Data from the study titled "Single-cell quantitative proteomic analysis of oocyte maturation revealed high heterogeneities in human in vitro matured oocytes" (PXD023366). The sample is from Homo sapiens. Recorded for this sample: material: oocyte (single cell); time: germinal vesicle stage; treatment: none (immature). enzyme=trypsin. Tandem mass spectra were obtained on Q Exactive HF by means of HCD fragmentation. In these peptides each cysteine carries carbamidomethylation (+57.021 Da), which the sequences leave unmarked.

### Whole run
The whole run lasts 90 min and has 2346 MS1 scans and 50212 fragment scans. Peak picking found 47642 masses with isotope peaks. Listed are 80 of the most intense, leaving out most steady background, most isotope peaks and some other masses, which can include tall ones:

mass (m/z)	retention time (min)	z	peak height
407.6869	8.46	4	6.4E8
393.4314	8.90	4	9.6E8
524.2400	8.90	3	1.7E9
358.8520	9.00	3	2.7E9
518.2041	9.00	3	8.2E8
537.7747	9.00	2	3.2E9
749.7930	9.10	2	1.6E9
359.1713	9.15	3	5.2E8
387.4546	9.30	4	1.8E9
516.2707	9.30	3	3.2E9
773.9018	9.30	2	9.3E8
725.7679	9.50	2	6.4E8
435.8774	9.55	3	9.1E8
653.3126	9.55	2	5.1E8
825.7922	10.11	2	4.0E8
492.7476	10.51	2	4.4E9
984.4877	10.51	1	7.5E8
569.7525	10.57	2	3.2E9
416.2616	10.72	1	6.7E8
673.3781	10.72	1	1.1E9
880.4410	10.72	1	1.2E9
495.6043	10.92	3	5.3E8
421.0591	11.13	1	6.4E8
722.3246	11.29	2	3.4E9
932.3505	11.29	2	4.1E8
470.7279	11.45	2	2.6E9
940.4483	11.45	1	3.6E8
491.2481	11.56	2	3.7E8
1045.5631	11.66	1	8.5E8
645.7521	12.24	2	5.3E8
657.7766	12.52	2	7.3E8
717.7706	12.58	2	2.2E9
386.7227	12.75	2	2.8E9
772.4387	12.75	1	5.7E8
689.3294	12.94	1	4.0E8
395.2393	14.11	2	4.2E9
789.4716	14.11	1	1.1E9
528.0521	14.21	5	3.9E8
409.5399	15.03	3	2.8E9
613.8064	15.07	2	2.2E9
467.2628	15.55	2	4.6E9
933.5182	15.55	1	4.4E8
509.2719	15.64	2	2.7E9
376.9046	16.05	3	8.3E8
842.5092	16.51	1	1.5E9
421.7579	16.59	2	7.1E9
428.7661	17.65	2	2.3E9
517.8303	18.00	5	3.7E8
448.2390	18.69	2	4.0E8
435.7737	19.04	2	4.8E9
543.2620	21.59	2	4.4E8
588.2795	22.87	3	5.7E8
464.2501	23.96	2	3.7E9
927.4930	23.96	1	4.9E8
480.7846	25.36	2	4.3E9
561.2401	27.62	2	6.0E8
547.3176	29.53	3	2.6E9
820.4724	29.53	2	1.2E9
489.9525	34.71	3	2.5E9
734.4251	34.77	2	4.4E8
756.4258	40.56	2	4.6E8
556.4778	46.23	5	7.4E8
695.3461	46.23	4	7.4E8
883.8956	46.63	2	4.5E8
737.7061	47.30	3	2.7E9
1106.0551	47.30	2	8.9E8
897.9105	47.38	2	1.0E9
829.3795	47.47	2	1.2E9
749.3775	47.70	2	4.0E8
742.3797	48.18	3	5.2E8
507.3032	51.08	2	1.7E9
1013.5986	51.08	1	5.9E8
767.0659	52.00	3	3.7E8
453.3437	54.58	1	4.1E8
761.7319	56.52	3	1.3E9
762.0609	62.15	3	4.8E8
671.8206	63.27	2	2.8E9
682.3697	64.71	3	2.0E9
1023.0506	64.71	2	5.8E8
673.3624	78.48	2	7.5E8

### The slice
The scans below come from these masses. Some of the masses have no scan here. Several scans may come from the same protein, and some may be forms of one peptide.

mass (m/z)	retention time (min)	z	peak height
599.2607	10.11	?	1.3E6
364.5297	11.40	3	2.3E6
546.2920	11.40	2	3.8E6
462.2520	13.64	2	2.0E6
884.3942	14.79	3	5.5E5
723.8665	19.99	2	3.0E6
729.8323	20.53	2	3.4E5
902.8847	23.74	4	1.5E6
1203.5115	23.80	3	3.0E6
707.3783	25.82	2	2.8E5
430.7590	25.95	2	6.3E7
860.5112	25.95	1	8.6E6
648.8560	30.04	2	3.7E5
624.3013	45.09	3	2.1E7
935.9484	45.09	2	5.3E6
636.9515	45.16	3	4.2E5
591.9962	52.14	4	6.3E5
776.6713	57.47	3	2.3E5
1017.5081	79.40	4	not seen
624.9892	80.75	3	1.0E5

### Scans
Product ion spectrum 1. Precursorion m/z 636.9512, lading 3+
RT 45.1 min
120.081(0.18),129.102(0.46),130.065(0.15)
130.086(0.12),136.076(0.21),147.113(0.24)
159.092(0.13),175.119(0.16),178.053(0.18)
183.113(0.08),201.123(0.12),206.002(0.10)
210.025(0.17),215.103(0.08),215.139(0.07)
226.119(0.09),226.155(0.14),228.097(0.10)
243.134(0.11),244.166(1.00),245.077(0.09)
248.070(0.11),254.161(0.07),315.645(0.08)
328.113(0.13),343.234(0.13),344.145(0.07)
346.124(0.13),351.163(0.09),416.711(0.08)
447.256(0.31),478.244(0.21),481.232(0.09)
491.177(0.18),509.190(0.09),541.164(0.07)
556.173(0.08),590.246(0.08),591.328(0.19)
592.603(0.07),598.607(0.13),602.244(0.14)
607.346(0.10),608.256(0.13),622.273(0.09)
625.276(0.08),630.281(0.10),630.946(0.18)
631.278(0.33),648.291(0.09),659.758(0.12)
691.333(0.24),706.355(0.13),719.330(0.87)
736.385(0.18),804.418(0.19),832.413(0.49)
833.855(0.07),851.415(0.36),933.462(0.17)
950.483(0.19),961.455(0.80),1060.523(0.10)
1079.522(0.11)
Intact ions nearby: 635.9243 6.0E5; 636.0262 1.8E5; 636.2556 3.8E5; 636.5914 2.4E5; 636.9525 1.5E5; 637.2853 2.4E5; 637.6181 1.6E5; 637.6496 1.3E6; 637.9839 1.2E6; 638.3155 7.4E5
Top candidate: DKTLQESSFEDIMATR, carrying a calcium ion in place of two protons (+37.947 Da) at an undetermined site
Estimated confidence: 40%
From: Transducin-like enhancer protein 6 (TLE6, Q9H808), if the peptide is right
Peak identities:
631.278 → p-NH3 3+
478.244 → y4
591.328 → y5
630.946 → p-H2O 3+
120.081 → F immonium
175.119 → y1
602.244 → b10 2+
706.355 → y6
598.607 → y15 3+
659.758 → b11 2+
226.119 → b2-H2O

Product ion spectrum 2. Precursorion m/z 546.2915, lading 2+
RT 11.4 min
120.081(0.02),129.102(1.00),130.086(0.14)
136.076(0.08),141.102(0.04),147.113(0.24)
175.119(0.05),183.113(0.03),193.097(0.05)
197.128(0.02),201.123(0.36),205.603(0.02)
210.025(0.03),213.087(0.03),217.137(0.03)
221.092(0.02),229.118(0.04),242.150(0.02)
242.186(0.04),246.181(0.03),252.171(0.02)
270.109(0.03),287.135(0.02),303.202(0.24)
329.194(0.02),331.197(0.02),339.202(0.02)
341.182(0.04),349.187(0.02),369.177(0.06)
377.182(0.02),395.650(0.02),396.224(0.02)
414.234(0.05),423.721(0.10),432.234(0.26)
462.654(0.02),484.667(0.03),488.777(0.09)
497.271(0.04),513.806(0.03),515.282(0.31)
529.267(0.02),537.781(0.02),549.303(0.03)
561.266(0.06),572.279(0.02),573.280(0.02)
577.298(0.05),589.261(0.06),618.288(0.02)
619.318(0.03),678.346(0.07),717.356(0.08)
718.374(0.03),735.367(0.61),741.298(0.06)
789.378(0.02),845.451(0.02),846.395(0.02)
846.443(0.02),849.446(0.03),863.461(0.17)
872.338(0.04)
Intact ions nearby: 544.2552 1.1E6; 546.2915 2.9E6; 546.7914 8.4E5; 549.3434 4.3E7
Top candidate: DLKGYPDGVK
Estimated confidence: 99%
From: Transducin-like enhancer protein 6 (TLE6, Q9H808)
Peak identities:
129.102 → y1-H2O
735.367 → y7
201.123 → a2
515.282 → y5
432.234 → y8 2+
147.113 → y1
303.202 → y3
863.461 → y8
130.086 → y1-NH3
423.721 → y8-NH3 2+
488.777 → y9 2+
717.356 → y7-H2O
136.076 → Y immonium
678.346 → y6
369.177 → int. PDGV
577.298 → b5
193.097 → int. GY-CO
414.234 → b4
242.186 → int. LK
497.271 → y5-H2O
229.118 → b2
270.109 → int. PDG
246.181 → y2
213.087 → int. PD
549.303 → a5
349.187 → int. KGY
396.224 → b4-H2O
537.781 → p-NH3 2+
221.092 → int. GY
789.378 → b7
846.395 → b8
846.443 → y8-NH3
845.451 → y8-H2O
339.202 → b3-H2O

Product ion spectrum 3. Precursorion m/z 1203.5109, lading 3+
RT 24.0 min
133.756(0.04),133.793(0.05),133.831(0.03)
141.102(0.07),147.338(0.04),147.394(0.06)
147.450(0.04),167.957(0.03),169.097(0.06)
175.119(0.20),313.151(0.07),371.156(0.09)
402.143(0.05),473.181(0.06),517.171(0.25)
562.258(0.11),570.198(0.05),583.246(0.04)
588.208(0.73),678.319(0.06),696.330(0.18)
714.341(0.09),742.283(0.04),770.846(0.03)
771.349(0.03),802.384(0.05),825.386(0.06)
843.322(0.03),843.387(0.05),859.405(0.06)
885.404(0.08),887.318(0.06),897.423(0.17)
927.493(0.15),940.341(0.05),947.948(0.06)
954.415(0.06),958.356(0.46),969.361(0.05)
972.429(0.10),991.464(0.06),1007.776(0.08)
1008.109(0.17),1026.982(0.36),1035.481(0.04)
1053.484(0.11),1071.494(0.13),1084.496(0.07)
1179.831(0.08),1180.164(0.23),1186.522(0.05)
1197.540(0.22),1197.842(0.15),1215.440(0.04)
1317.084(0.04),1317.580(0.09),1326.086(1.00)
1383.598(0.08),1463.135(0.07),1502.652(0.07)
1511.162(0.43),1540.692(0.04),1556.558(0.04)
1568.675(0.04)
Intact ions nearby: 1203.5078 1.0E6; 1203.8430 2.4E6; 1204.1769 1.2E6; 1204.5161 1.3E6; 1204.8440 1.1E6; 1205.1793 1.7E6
Top candidate: APGSCDPGTDPCPEDASTPRPPEASSSPPEGSQDR
Estimated confidence: 95%
From: Transducin-like enhancer protein 6 (TLE6, Q9H808)
Peak identities:
1326.086 → y25 2+
588.208 → b6
958.356 → b10
1511.162 → y29 2+
1026.982 → y20 2+
517.171 → int. PGSCD
1180.164 → y34 3+ isotope
1197.540 → y23 2+
175.119 → y1
897.423 → y17 2+
1197.842 → p-NH3 3+
562.258 → y5
972.429 → y9
371.156 → int. DPGT
1317.580 → y25-NH3 2+
1383.598 → y26 2+
1179.831 → y34 3+
885.404 → y8
141.102 → a2
1084.496 → y21 2+
313.151 → b4
1502.652 → y29-NH3 2+
991.464 → y19 2+
169.097 → b2
473.181 → b5
947.948 → y18 2+
940.341 → b10-H2O
402.143 → int. PGSC
570.198 → b6-H2O
1540.692 → y15
1317.084 → y25-H2O 2+
1568.675 → y30 2+
1556.558 → b15
1215.440 → b12
742.283 → b8
771.349 → y15 2+ isotope
770.846 → y15 2+
843.322 → b9

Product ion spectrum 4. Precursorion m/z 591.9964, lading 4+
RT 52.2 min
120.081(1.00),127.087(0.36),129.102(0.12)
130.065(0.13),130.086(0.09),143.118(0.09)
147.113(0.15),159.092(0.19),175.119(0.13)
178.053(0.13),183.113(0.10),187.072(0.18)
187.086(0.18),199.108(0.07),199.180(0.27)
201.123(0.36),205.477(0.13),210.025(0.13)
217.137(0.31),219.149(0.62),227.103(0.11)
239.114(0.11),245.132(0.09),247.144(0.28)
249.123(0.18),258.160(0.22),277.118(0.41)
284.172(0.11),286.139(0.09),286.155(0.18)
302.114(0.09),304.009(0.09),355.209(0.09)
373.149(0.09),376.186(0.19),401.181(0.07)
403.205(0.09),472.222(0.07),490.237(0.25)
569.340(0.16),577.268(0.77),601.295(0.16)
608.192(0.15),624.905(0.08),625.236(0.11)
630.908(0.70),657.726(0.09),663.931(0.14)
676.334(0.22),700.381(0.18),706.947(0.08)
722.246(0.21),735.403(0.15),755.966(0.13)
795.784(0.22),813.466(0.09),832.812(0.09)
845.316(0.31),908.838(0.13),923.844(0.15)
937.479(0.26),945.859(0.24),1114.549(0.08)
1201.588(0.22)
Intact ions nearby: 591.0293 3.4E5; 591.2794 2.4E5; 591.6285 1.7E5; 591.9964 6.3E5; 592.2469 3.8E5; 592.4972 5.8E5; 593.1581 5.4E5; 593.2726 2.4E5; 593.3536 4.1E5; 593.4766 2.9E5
Top candidate: VFEVPEMSPVTCCDVSSNNR plus a calcium ion in place of two protons (+37.947 Da), site not determined
Estimated confidence: 40%
From: Transducin-like enhancer protein 6 (TLE6, Q9H808), if the peptide is right
Peak identities:
120.081 → F immonium
577.268 → y5
219.149 → a2
247.144 → b2
490.237 → y4
945.859 → y16 2+
676.334 → y6
376.186 → b3
175.119 → y1
832.812 → y14 2+
403.205 → y3
472.222 → y4-H2O

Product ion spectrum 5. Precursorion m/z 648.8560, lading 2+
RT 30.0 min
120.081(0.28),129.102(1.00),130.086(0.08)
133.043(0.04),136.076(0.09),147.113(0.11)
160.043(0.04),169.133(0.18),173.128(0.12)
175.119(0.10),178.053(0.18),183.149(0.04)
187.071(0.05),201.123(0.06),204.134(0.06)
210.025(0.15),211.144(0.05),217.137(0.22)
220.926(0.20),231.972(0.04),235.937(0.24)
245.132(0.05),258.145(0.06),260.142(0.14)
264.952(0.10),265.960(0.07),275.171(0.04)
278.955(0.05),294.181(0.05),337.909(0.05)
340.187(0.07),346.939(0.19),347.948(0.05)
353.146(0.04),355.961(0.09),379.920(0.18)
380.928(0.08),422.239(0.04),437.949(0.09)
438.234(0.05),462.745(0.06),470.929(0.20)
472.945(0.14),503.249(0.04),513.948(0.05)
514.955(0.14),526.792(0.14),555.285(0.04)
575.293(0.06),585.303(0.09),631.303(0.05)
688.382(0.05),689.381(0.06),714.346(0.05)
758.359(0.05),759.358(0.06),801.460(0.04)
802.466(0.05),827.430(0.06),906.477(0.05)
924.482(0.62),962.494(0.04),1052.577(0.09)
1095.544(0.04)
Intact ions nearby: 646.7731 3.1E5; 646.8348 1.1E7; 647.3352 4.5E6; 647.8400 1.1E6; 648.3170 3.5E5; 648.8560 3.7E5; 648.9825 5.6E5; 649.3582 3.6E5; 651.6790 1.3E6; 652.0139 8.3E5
Top candidate: IMKPLEYQFK
Estimated confidence: 99%
From: Transducin-like enhancer protein 6 (TLE6, Q9H808)
Peak identities:
129.102 → y1-H2O
924.482 → y7
120.081 → F immonium
217.137 → a2
526.792 → y8 2+
147.113 → y1
585.303 → y4
1052.577 → y8
136.076 → Y immonium
130.086 → y1-NH3
340.187 → int. PLE
462.745 → y7 2+
827.430 → y6
438.234 → b7 2+
714.346 → y5
906.477 → y7-H2O
294.181 → y2
245.132 → b2
503.249 → int. PLEY
422.239 → y3

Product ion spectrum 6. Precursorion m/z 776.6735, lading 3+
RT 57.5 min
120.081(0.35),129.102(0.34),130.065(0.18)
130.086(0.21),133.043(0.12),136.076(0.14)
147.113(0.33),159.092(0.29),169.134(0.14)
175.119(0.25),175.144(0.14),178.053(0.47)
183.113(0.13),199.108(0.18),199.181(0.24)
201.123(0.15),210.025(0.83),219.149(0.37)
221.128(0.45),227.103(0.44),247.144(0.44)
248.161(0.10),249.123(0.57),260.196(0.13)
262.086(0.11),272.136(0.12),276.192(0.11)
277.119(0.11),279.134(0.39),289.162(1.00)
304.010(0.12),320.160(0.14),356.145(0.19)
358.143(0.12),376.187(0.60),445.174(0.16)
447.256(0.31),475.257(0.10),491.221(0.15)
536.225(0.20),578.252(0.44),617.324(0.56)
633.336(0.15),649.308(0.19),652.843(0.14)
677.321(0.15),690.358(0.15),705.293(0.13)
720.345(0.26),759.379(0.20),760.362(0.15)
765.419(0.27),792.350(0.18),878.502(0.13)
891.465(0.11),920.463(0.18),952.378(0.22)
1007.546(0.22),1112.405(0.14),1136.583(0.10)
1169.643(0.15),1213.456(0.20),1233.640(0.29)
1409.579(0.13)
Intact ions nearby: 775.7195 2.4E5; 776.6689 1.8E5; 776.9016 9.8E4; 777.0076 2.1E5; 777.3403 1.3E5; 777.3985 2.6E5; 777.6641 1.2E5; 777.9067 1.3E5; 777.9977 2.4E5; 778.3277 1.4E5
Top candidate: VFEVPEMSPVTCCDVSSN(+0.98)NR
Estimated confidence: 98%
From: Transducin-like enhancer protein 6 (TLE6, Q9H808)
Peak identities:
289.162 → y2
376.187 → b3
247.144 → b2
578.252 → y5
219.149 → a2
120.081 → F immonium
175.119 → y1
952.378 → y8
1213.456 → y10
792.350 → y7
445.174 → int. PEMS
677.321 → y6
491.221 → y4
1112.405 → y9
705.293 → y12 2+
1409.579 → y12
133.043 → C(cam) immonium
358.143 → int. PEM
272.136 → y2-NH3
475.257 → b4

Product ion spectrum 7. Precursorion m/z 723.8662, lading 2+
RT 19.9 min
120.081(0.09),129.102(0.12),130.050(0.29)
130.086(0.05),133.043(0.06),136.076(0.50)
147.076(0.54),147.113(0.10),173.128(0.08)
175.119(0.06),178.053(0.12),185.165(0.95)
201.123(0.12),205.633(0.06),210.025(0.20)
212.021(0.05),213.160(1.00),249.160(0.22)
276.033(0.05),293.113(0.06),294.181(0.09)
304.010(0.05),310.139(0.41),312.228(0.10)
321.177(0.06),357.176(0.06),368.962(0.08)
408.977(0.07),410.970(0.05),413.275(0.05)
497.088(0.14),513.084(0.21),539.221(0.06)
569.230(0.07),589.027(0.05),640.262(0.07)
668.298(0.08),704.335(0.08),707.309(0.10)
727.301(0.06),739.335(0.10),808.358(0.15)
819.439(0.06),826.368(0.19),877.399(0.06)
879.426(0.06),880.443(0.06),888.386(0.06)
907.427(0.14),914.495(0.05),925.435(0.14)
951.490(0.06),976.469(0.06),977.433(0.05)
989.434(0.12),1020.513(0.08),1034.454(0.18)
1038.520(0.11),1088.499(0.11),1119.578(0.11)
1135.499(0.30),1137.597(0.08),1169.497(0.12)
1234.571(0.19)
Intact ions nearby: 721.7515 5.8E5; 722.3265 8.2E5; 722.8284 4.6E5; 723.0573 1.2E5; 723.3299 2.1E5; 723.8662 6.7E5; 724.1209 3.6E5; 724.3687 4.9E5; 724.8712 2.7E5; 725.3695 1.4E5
Top candidate: LVVTGSGEHASVYQ
Estimated confidence: 99%
From: Transducin-like enhancer protein 6 (TLE6, Q9H808)
Peak identities:
213.160 → b2
185.165 → a2
147.076 → y1
136.076 → Y immonium
310.139 → y2
1135.499 → y11
130.050 → y1-NH3
1234.571 → y12
1034.454 → y10
201.123 → int. VT
1038.520 → b11
1119.578 → b12-H2O
312.228 → b3
1137.597 → b12
704.335 → y6
173.128 → int. VT-CO
1020.513 → b11-H2O
951.490 → b10
293.113 → y2-NH3
977.433 → y9
413.275 → b4

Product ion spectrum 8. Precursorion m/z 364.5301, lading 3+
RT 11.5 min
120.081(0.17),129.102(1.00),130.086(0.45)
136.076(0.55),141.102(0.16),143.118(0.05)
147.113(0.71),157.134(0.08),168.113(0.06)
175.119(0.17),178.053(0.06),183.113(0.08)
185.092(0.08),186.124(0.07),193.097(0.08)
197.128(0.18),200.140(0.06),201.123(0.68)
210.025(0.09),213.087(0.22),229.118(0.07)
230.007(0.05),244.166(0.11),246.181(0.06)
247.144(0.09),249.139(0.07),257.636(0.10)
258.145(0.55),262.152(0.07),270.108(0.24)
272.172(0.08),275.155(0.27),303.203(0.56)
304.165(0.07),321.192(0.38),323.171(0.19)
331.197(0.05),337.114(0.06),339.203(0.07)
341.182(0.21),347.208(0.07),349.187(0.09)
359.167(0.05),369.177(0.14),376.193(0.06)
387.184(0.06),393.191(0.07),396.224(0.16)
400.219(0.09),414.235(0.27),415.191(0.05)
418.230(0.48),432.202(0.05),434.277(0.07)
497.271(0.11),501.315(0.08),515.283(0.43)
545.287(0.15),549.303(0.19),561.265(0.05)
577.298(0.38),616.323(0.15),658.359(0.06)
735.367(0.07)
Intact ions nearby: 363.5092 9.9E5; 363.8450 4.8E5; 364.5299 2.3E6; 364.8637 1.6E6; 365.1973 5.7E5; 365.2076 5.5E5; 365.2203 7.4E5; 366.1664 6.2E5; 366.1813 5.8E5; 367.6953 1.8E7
Same neutral mass as scan 2, at another charge and at about the same time. The peaks in common include that scan's b2, b4, b5, y1, y2, y3, y5 and y7.
Top candidate: DLKGYPDGVK
Estimated confidence: 99%
From: Transducin-like enhancer protein 6 (TLE6, Q9H808)
Peak identities:
129.102 → y1-H2O
147.113 → y1
201.123 → a2
303.203 → y3
136.076 → Y immonium
258.145 → y5 2+
418.230 → y4
130.086 → y1-NH3
515.283 → y5
577.298 → b5
414.235 → b4
270.108 → int. PDG
213.087 → int. PD
549.303 → a5
396.224 → b4-H2O
369.177 → int. PDGV
497.271 → y5-H2O
400.219 → y4-H2O
349.187 → int. KGY
185.092 → int. PD-CO
229.118 → b2
735.367 → y7
186.124 → int. KG
339.203 → b3-H2O
249.139 → y5-H2O 2+
246.181 → y2
415.191 → b8-NH3 2+

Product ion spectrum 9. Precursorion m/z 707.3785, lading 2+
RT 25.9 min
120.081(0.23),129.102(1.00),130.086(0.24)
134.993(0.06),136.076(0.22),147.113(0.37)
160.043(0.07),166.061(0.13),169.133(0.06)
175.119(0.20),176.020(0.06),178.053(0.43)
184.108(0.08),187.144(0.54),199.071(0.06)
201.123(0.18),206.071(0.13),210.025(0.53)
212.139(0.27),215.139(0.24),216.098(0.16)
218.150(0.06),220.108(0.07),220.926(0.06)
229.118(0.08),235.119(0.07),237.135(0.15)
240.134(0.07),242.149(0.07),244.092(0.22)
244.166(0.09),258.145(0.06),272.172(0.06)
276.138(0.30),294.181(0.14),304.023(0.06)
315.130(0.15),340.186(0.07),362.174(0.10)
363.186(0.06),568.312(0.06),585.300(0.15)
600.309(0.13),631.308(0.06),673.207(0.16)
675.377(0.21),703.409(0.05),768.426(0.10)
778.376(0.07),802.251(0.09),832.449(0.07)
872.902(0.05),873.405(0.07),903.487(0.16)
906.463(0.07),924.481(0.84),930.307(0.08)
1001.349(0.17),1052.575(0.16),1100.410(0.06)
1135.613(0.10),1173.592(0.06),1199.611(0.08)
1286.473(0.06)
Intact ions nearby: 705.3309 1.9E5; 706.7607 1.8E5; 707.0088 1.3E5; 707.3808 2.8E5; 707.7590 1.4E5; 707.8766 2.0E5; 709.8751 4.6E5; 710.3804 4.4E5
Against scan 5, the neutral mass is about 117.05 Da heavier. Shared peaks include scan 5's y1, y2, y4, y7 and y8. Shifted by that mass: scan 5's b2 to 362.174 (b3 here).
Top candidate: TIM(+15.99)KPLEYQFK
Estimated confidence: 99%
From: Transducin-like enhancer protein 6 (TLE6, Q9H808)
Peak identities:
129.102 → y1-H2O
924.481 → y7
187.144 → a2
147.113 → y1
130.086 → y1-NH3
215.139 → b2
120.081 → F immonium
136.076 → Y immonium
675.377 → p-CH4SO 2+
1052.575 → y8
585.300 → y4
294.181 → y2
600.309 → y9 2+
362.174 → b3
1135.613 → y9-CH4SO
1199.611 → y9
340.186 → int. PLE
778.376 → int. PLEYQF
906.463 → y7-H2O
568.312 → y9-CH4SO 2+
631.308 → int. PLEYQ

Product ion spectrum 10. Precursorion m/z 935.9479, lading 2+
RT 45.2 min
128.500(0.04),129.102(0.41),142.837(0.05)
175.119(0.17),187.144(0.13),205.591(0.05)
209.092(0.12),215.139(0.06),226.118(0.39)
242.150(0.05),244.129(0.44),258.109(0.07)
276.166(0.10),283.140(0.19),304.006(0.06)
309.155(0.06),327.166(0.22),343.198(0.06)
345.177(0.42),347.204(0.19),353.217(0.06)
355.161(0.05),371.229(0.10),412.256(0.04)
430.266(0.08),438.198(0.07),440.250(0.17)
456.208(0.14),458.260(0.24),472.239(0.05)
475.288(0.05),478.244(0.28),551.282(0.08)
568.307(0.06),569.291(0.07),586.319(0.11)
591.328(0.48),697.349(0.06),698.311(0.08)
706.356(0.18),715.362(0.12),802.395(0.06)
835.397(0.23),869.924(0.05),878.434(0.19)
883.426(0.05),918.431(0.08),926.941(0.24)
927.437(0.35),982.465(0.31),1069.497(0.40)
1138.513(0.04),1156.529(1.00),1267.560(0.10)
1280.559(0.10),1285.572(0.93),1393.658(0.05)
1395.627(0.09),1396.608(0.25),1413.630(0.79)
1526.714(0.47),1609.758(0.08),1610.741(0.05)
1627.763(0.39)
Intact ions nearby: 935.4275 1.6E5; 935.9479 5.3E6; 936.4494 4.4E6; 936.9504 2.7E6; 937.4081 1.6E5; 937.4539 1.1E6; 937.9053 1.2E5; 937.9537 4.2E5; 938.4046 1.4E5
Top candidate: DKTLQESSFEDIMATR
Estimated confidence: 99%
From: Transducin-like enhancer protein 6 (TLE6, Q9H808)
Peak identities:
1156.529 → y10
1285.572 → y11
1413.630 → y12
591.328 → y5
1526.714 → y13
244.129 → b2
345.177 → b3
1069.497 → y9
1627.763 → y14
226.118 → b2-H2O
927.437 → p-NH3 2+
982.465 → y8
478.244 → y4
1396.608 → y12-NH3
926.941 → p-H2O 2+
458.260 → b4
835.397 → y7
327.166 → b3-H2O
347.204 → y3
878.434 → y15 2+
706.356 → y6
175.119 → y1
440.250 → b4-H2O
187.144 → int. TL-CO
715.362 → b6
586.319 → b5
1267.560 → y11-H2O
276.166 → y2
1280.559 → b11
1395.627 → y12-H2O
698.311 → y12-H2O 2+
430.266 → a4
1609.758 → y14-H2O
258.109 → int. QE
569.291 → b5-NH3
697.349 → b6-H2O
215.139 → int. TL
802.395 → b7
343.198 → int. TLQ
568.307 → b5-H2O
472.239 → int. TLQE
1393.658 → b12
1610.741 → y14-NH3
242.150 → int. LQ
869.924 → y15-NH3 2+
1138.513 → y10-H2O

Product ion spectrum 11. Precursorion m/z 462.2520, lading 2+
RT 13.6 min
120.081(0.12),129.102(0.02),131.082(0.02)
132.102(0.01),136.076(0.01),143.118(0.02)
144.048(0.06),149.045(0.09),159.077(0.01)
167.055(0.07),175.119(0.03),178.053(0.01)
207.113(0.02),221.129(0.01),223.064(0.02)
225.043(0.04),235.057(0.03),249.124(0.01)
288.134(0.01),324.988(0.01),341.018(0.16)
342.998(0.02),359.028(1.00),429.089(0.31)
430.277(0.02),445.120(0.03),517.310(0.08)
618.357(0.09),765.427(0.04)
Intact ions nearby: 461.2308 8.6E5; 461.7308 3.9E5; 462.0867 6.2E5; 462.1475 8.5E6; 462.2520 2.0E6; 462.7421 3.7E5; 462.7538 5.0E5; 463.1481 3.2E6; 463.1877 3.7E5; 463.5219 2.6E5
Top candidate: ASFTSGVVR
Estimated confidence: 95%
From: Transducin-like enhancer protein 6 (TLE6, Q9H808)
Peak identities:
120.081 → F immonium
618.357 → y6
517.310 → y5
765.427 → y7
175.119 → y1
430.277 → y4
131.082 → a2
159.077 → b2
288.134 → b3-H2O

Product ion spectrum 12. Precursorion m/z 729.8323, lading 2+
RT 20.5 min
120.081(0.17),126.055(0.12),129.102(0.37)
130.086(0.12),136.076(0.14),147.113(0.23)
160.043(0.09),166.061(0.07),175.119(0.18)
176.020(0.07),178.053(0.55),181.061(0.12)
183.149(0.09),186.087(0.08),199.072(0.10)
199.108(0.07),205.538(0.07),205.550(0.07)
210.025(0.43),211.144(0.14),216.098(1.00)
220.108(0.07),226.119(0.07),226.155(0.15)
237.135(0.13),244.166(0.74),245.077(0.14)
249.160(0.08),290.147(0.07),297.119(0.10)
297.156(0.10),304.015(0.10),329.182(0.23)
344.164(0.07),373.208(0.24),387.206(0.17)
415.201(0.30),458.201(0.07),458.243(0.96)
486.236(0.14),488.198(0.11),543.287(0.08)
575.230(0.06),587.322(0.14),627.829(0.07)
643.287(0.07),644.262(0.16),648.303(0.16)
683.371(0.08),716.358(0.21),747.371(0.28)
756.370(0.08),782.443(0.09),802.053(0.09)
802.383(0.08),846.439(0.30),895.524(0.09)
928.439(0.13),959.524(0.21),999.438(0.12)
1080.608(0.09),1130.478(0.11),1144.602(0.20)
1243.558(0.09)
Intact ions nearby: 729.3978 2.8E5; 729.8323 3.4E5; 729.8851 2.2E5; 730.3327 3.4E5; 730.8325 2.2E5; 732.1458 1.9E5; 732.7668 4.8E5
Top candidate: SQIMSLSHSPQED
Estimated confidence: 99%
From: Transducin-like enhancer protein 6 (TLE6, Q9H808)
Peak identities:
216.098 → b2
747.371 → b7
329.182 → b3
486.236 → b9 2+
245.077 → y2-H2O
999.438 → y9
1130.478 → y10
488.198 → y4
199.072 → b2-NH3
1243.558 → y11
575.230 → y5

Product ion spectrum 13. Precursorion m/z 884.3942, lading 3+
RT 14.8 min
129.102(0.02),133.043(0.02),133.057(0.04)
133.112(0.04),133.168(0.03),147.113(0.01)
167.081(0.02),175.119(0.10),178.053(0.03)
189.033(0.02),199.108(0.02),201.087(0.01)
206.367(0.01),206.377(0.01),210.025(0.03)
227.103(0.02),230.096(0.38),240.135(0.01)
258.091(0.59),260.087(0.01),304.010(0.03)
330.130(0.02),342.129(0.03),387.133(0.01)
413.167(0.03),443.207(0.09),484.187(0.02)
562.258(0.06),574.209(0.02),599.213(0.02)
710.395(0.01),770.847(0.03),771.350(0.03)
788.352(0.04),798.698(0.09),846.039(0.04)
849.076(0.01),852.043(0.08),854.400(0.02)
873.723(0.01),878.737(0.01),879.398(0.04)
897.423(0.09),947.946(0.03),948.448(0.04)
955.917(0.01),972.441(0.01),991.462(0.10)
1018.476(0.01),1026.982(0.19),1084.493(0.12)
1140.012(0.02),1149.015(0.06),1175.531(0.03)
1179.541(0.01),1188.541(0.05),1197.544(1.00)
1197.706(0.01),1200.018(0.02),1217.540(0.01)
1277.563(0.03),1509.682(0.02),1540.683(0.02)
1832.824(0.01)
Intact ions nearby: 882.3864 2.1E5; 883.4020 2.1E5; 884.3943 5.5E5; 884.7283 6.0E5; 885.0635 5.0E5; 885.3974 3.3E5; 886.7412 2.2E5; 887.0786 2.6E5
Relative to scan 3, this peptide measures about 957.35 Da lighter. Recurring here: that scan's y15, y15 2+, y17 2+, y18 2+, y19 2+, y20 2+, y21 2+ and y23 2+. Moved by the same mass: that scan's b12 to 258.091 (b2 here), b15 to 599.213 (b5 here).
Top candidate: PCPEDASTPRPPEASSSPPEGSQDR
Estimated confidence: 99%
From: Transducin-like enhancer protein 6 (TLE6, Q9H808)
Peak identities:
1197.544 → y23 2+
258.091 → b2
230.096 → a2
1026.982 → y20 2+
1084.493 → y21 2+
175.119 → y1
991.462 → y19 2+
443.207 → y8 2+
897.423 → y17 2+
798.698 → y23 3+
852.043 → y24 3+
1149.015 → y22 2+
562.258 → y5
1188.541 → y23-H2O 2+
788.352 → y7
948.448 → y18 2+ isotope
342.129 → int. PED
771.350 → y15 2+ isotope
1277.563 → y24 2+
947.946 → y18 2+
770.847 → y15 2+
413.167 → int. PEDA
227.103 → int. PE
484.187 → b4
1540.683 → y15
199.108 → int. TP
133.043 → C(cam) immonium
599.213 → b5
1140.012 → y22-H2O 2+
972.441 → y9
1018.476 → y20-NH3 2+
201.087 → int. EA
1217.540 → y12
387.133 → int. CPE

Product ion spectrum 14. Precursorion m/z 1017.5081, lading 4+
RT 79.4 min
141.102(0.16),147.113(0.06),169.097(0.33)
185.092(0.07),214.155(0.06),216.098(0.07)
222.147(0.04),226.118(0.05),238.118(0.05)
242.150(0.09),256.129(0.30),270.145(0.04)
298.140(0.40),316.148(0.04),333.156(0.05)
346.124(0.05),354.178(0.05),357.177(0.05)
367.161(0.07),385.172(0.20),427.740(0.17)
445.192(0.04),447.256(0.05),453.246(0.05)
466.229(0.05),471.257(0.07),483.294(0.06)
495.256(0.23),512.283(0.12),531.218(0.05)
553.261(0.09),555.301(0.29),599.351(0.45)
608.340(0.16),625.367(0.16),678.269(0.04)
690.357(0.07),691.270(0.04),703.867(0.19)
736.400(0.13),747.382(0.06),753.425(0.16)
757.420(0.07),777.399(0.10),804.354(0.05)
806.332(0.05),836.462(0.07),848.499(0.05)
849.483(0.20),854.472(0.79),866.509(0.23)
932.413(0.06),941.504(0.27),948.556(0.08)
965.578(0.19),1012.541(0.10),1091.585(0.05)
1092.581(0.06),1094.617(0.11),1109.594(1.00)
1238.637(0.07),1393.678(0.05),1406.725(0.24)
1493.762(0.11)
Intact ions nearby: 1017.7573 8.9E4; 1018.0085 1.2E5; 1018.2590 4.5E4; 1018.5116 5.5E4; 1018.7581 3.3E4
Top candidate: QIGNVLQIVESCSQLQGFQSEEVSPAEPASPGTPQQVK
Estimated confidence: 90%
From: Transducin-like enhancer protein 6 (TLE6, Q9H808)
Peak identities:
1109.594 → y11
854.472 → y8
599.351 → y5
298.140 → int. PAE
169.097 → int. PA
256.129 → int. SPA
555.301 → y11 2+
941.504 → y9
1406.725 → y14
495.256 → b5-NH3
866.509 → b8
849.483 → b8-NH3
385.172 → int. SPAE
703.867 → y14 2+
965.578 → b9
427.740 → y8 2+
608.340 → b6-NH3
141.102 → int. PA-CO
625.367 → b6
753.425 → b7
736.400 → b7-NH3
512.283 → b5
1493.762 → y15
1094.617 → b10
1012.541 → y10
242.150 → b2
553.261 → int. PAEPAS
948.556 → b9-NH3
757.420 → y7
471.257 → y9 2+
216.098 → int. SQ
1238.637 → y12
185.092 → int. SP
836.462 → y8-H2O
147.113 → y1
214.155 → a2
747.382 → y15 2+
1092.581 → y11-H2O isotope
333.156 → int. QGF
238.118 → int. SPA-H2O
346.124 → int. SEE
1091.585 → y11-H2O
354.178 → int. PQQ
848.499 → b8-H2O
466.229 → int. PAEPA
226.118 → int. PQ
453.246 → int. PQQV
316.148 → int. VES
445.192 → int. SEEV

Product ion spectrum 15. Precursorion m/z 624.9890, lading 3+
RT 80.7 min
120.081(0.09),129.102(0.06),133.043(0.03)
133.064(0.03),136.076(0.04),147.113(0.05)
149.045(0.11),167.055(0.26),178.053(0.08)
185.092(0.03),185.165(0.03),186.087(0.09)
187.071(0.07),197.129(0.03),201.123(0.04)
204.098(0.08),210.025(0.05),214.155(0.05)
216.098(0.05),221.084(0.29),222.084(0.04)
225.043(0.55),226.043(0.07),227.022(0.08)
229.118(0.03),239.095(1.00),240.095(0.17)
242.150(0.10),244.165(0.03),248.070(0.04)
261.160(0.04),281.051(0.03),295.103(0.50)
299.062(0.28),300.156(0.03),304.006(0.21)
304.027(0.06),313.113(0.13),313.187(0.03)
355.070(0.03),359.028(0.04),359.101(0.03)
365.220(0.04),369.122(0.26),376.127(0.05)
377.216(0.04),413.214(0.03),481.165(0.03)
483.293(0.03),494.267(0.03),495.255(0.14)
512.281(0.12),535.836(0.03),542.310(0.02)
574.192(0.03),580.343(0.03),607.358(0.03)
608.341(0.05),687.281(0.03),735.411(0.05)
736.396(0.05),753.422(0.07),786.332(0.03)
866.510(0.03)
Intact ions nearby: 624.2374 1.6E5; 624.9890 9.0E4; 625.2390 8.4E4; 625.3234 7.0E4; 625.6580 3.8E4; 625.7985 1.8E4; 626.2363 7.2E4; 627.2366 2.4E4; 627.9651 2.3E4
Compared with scan 14, the neutral mass is about 2194.06 Da lighter. Recurring here: scan 14's b2, b5, b7 and b8.
Top candidate: QIGNVLQIVESCSQLQG
Estimated confidence: 90%
From: Transducin-like enhancer protein 6 (TLE6, Q9H808)
Peak identities:
495.255 → b5-NH3
512.281 → b5
242.150 → b2
186.087 → y2-H2O
204.098 → y2
187.071 → y2-NH3
753.422 → b7
735.411 → b7-H2O
736.396 → b7-NH3
214.155 → a2
608.341 → b6-NH3
413.214 → b4
866.510 → b8
494.267 → b5-H2O
133.043 → C(cam) immonium
300.156 → y3-NH3
607.358 → b6-H2O

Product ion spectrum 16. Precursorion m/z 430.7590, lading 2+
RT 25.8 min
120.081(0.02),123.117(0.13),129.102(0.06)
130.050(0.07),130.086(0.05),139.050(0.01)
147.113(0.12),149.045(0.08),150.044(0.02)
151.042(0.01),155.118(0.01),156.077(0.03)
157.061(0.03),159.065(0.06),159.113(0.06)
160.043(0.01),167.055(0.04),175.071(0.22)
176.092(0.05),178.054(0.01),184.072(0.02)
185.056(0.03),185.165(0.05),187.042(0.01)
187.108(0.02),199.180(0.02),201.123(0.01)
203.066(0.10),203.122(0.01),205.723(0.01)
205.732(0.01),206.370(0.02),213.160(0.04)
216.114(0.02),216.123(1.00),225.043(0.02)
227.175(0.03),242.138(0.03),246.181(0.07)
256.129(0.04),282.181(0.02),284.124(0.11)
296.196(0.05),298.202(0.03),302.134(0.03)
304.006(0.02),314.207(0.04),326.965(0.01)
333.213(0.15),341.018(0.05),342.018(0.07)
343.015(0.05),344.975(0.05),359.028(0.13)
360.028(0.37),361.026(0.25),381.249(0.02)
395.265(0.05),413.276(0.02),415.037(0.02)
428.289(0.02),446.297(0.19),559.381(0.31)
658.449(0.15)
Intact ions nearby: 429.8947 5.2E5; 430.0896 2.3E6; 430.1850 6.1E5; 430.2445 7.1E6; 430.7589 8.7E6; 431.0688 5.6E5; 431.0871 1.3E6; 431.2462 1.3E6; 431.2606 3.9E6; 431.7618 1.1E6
Top candidate: DSVILSVK
Estimated confidence: 99%
From: Transducin-like enhancer protein 6 (TLE6, Q9H808)
Peak identities:
559.381 → y5
175.071 → a2
446.297 → y4
333.213 → y3
658.449 → y6
147.113 → y1
284.124 → b3-H2O
203.066 → b2
246.181 → y2
129.102 → y1-H2O
130.086 → y1-NH3
296.196 → int. ILS-H2O
314.207 → int. ILS
302.134 → b3
185.056 → b2-H2O
413.276 → int. SVIL
428.289 → y4-H2O

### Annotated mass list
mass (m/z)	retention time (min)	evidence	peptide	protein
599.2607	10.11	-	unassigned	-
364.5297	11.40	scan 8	DLKGYPDGVK	TLE6
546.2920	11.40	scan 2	DLKGYPDGVK	TLE6
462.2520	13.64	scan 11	ASFTSGVVR	TLE6
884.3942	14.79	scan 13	PCPEDASTPRPPEASSSPPEGSQDR	TLE6
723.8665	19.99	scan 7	LVVTGSGEHASVYQ	TLE6
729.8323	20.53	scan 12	SQIMSLSHSPQED	TLE6
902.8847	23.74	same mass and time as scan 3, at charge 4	APGSCDPGTDPCPEDASTPRPPEASSSPPEGSQDR	TLE6
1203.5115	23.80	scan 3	APGSCDPGTDPCPEDASTPRPPEASSSPPEGSQDR	TLE6
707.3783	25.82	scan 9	TIM(+15.99)KPLEYQFK	TLE6
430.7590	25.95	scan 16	DSVILSVK	TLE6
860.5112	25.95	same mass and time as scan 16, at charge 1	DSVILSVK	TLE6
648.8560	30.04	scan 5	IMKPLEYQFK	TLE6
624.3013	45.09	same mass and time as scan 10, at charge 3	DKTLQESSFEDIMATR	TLE6
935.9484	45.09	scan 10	DKTLQESSFEDIMATR	TLE6
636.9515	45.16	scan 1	DKTLQESSFEDIMATR with a calcium ion in place of two protons (+37.947 Da); the site is not settled (only a guess)	TLE6, if the peptide is right
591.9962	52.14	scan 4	VFEVPEMSPVTCCDVSSNNR plus a calcium ion in place of two protons (+37.947 Da), site not determined (only a guess)	TLE6, if the peptide is right
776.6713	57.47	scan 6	VFEVPEMSPVTCCDVSSN(+0.98)NR	TLE6
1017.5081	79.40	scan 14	QIGNVLQIVESCSQLQGFQSEEVSPAEPASPGTPQQVK	TLE6
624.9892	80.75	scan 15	QIGNVLQIVESCSQLQG	TLE6

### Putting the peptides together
- Scans 2, 3, 5, 6, 7, 8, 9, 10, 11, 12, 13, 14, 15 and 16: 13 peptides of Transducin-like enhancer protein 6 (TLE6, Q9H808). These scans cover residues 74-127, 192-226, 396-404, 416-425, 450-473, 501-508 and 536-569 of its 572 residues. Scans 1 and 4 may belong here too.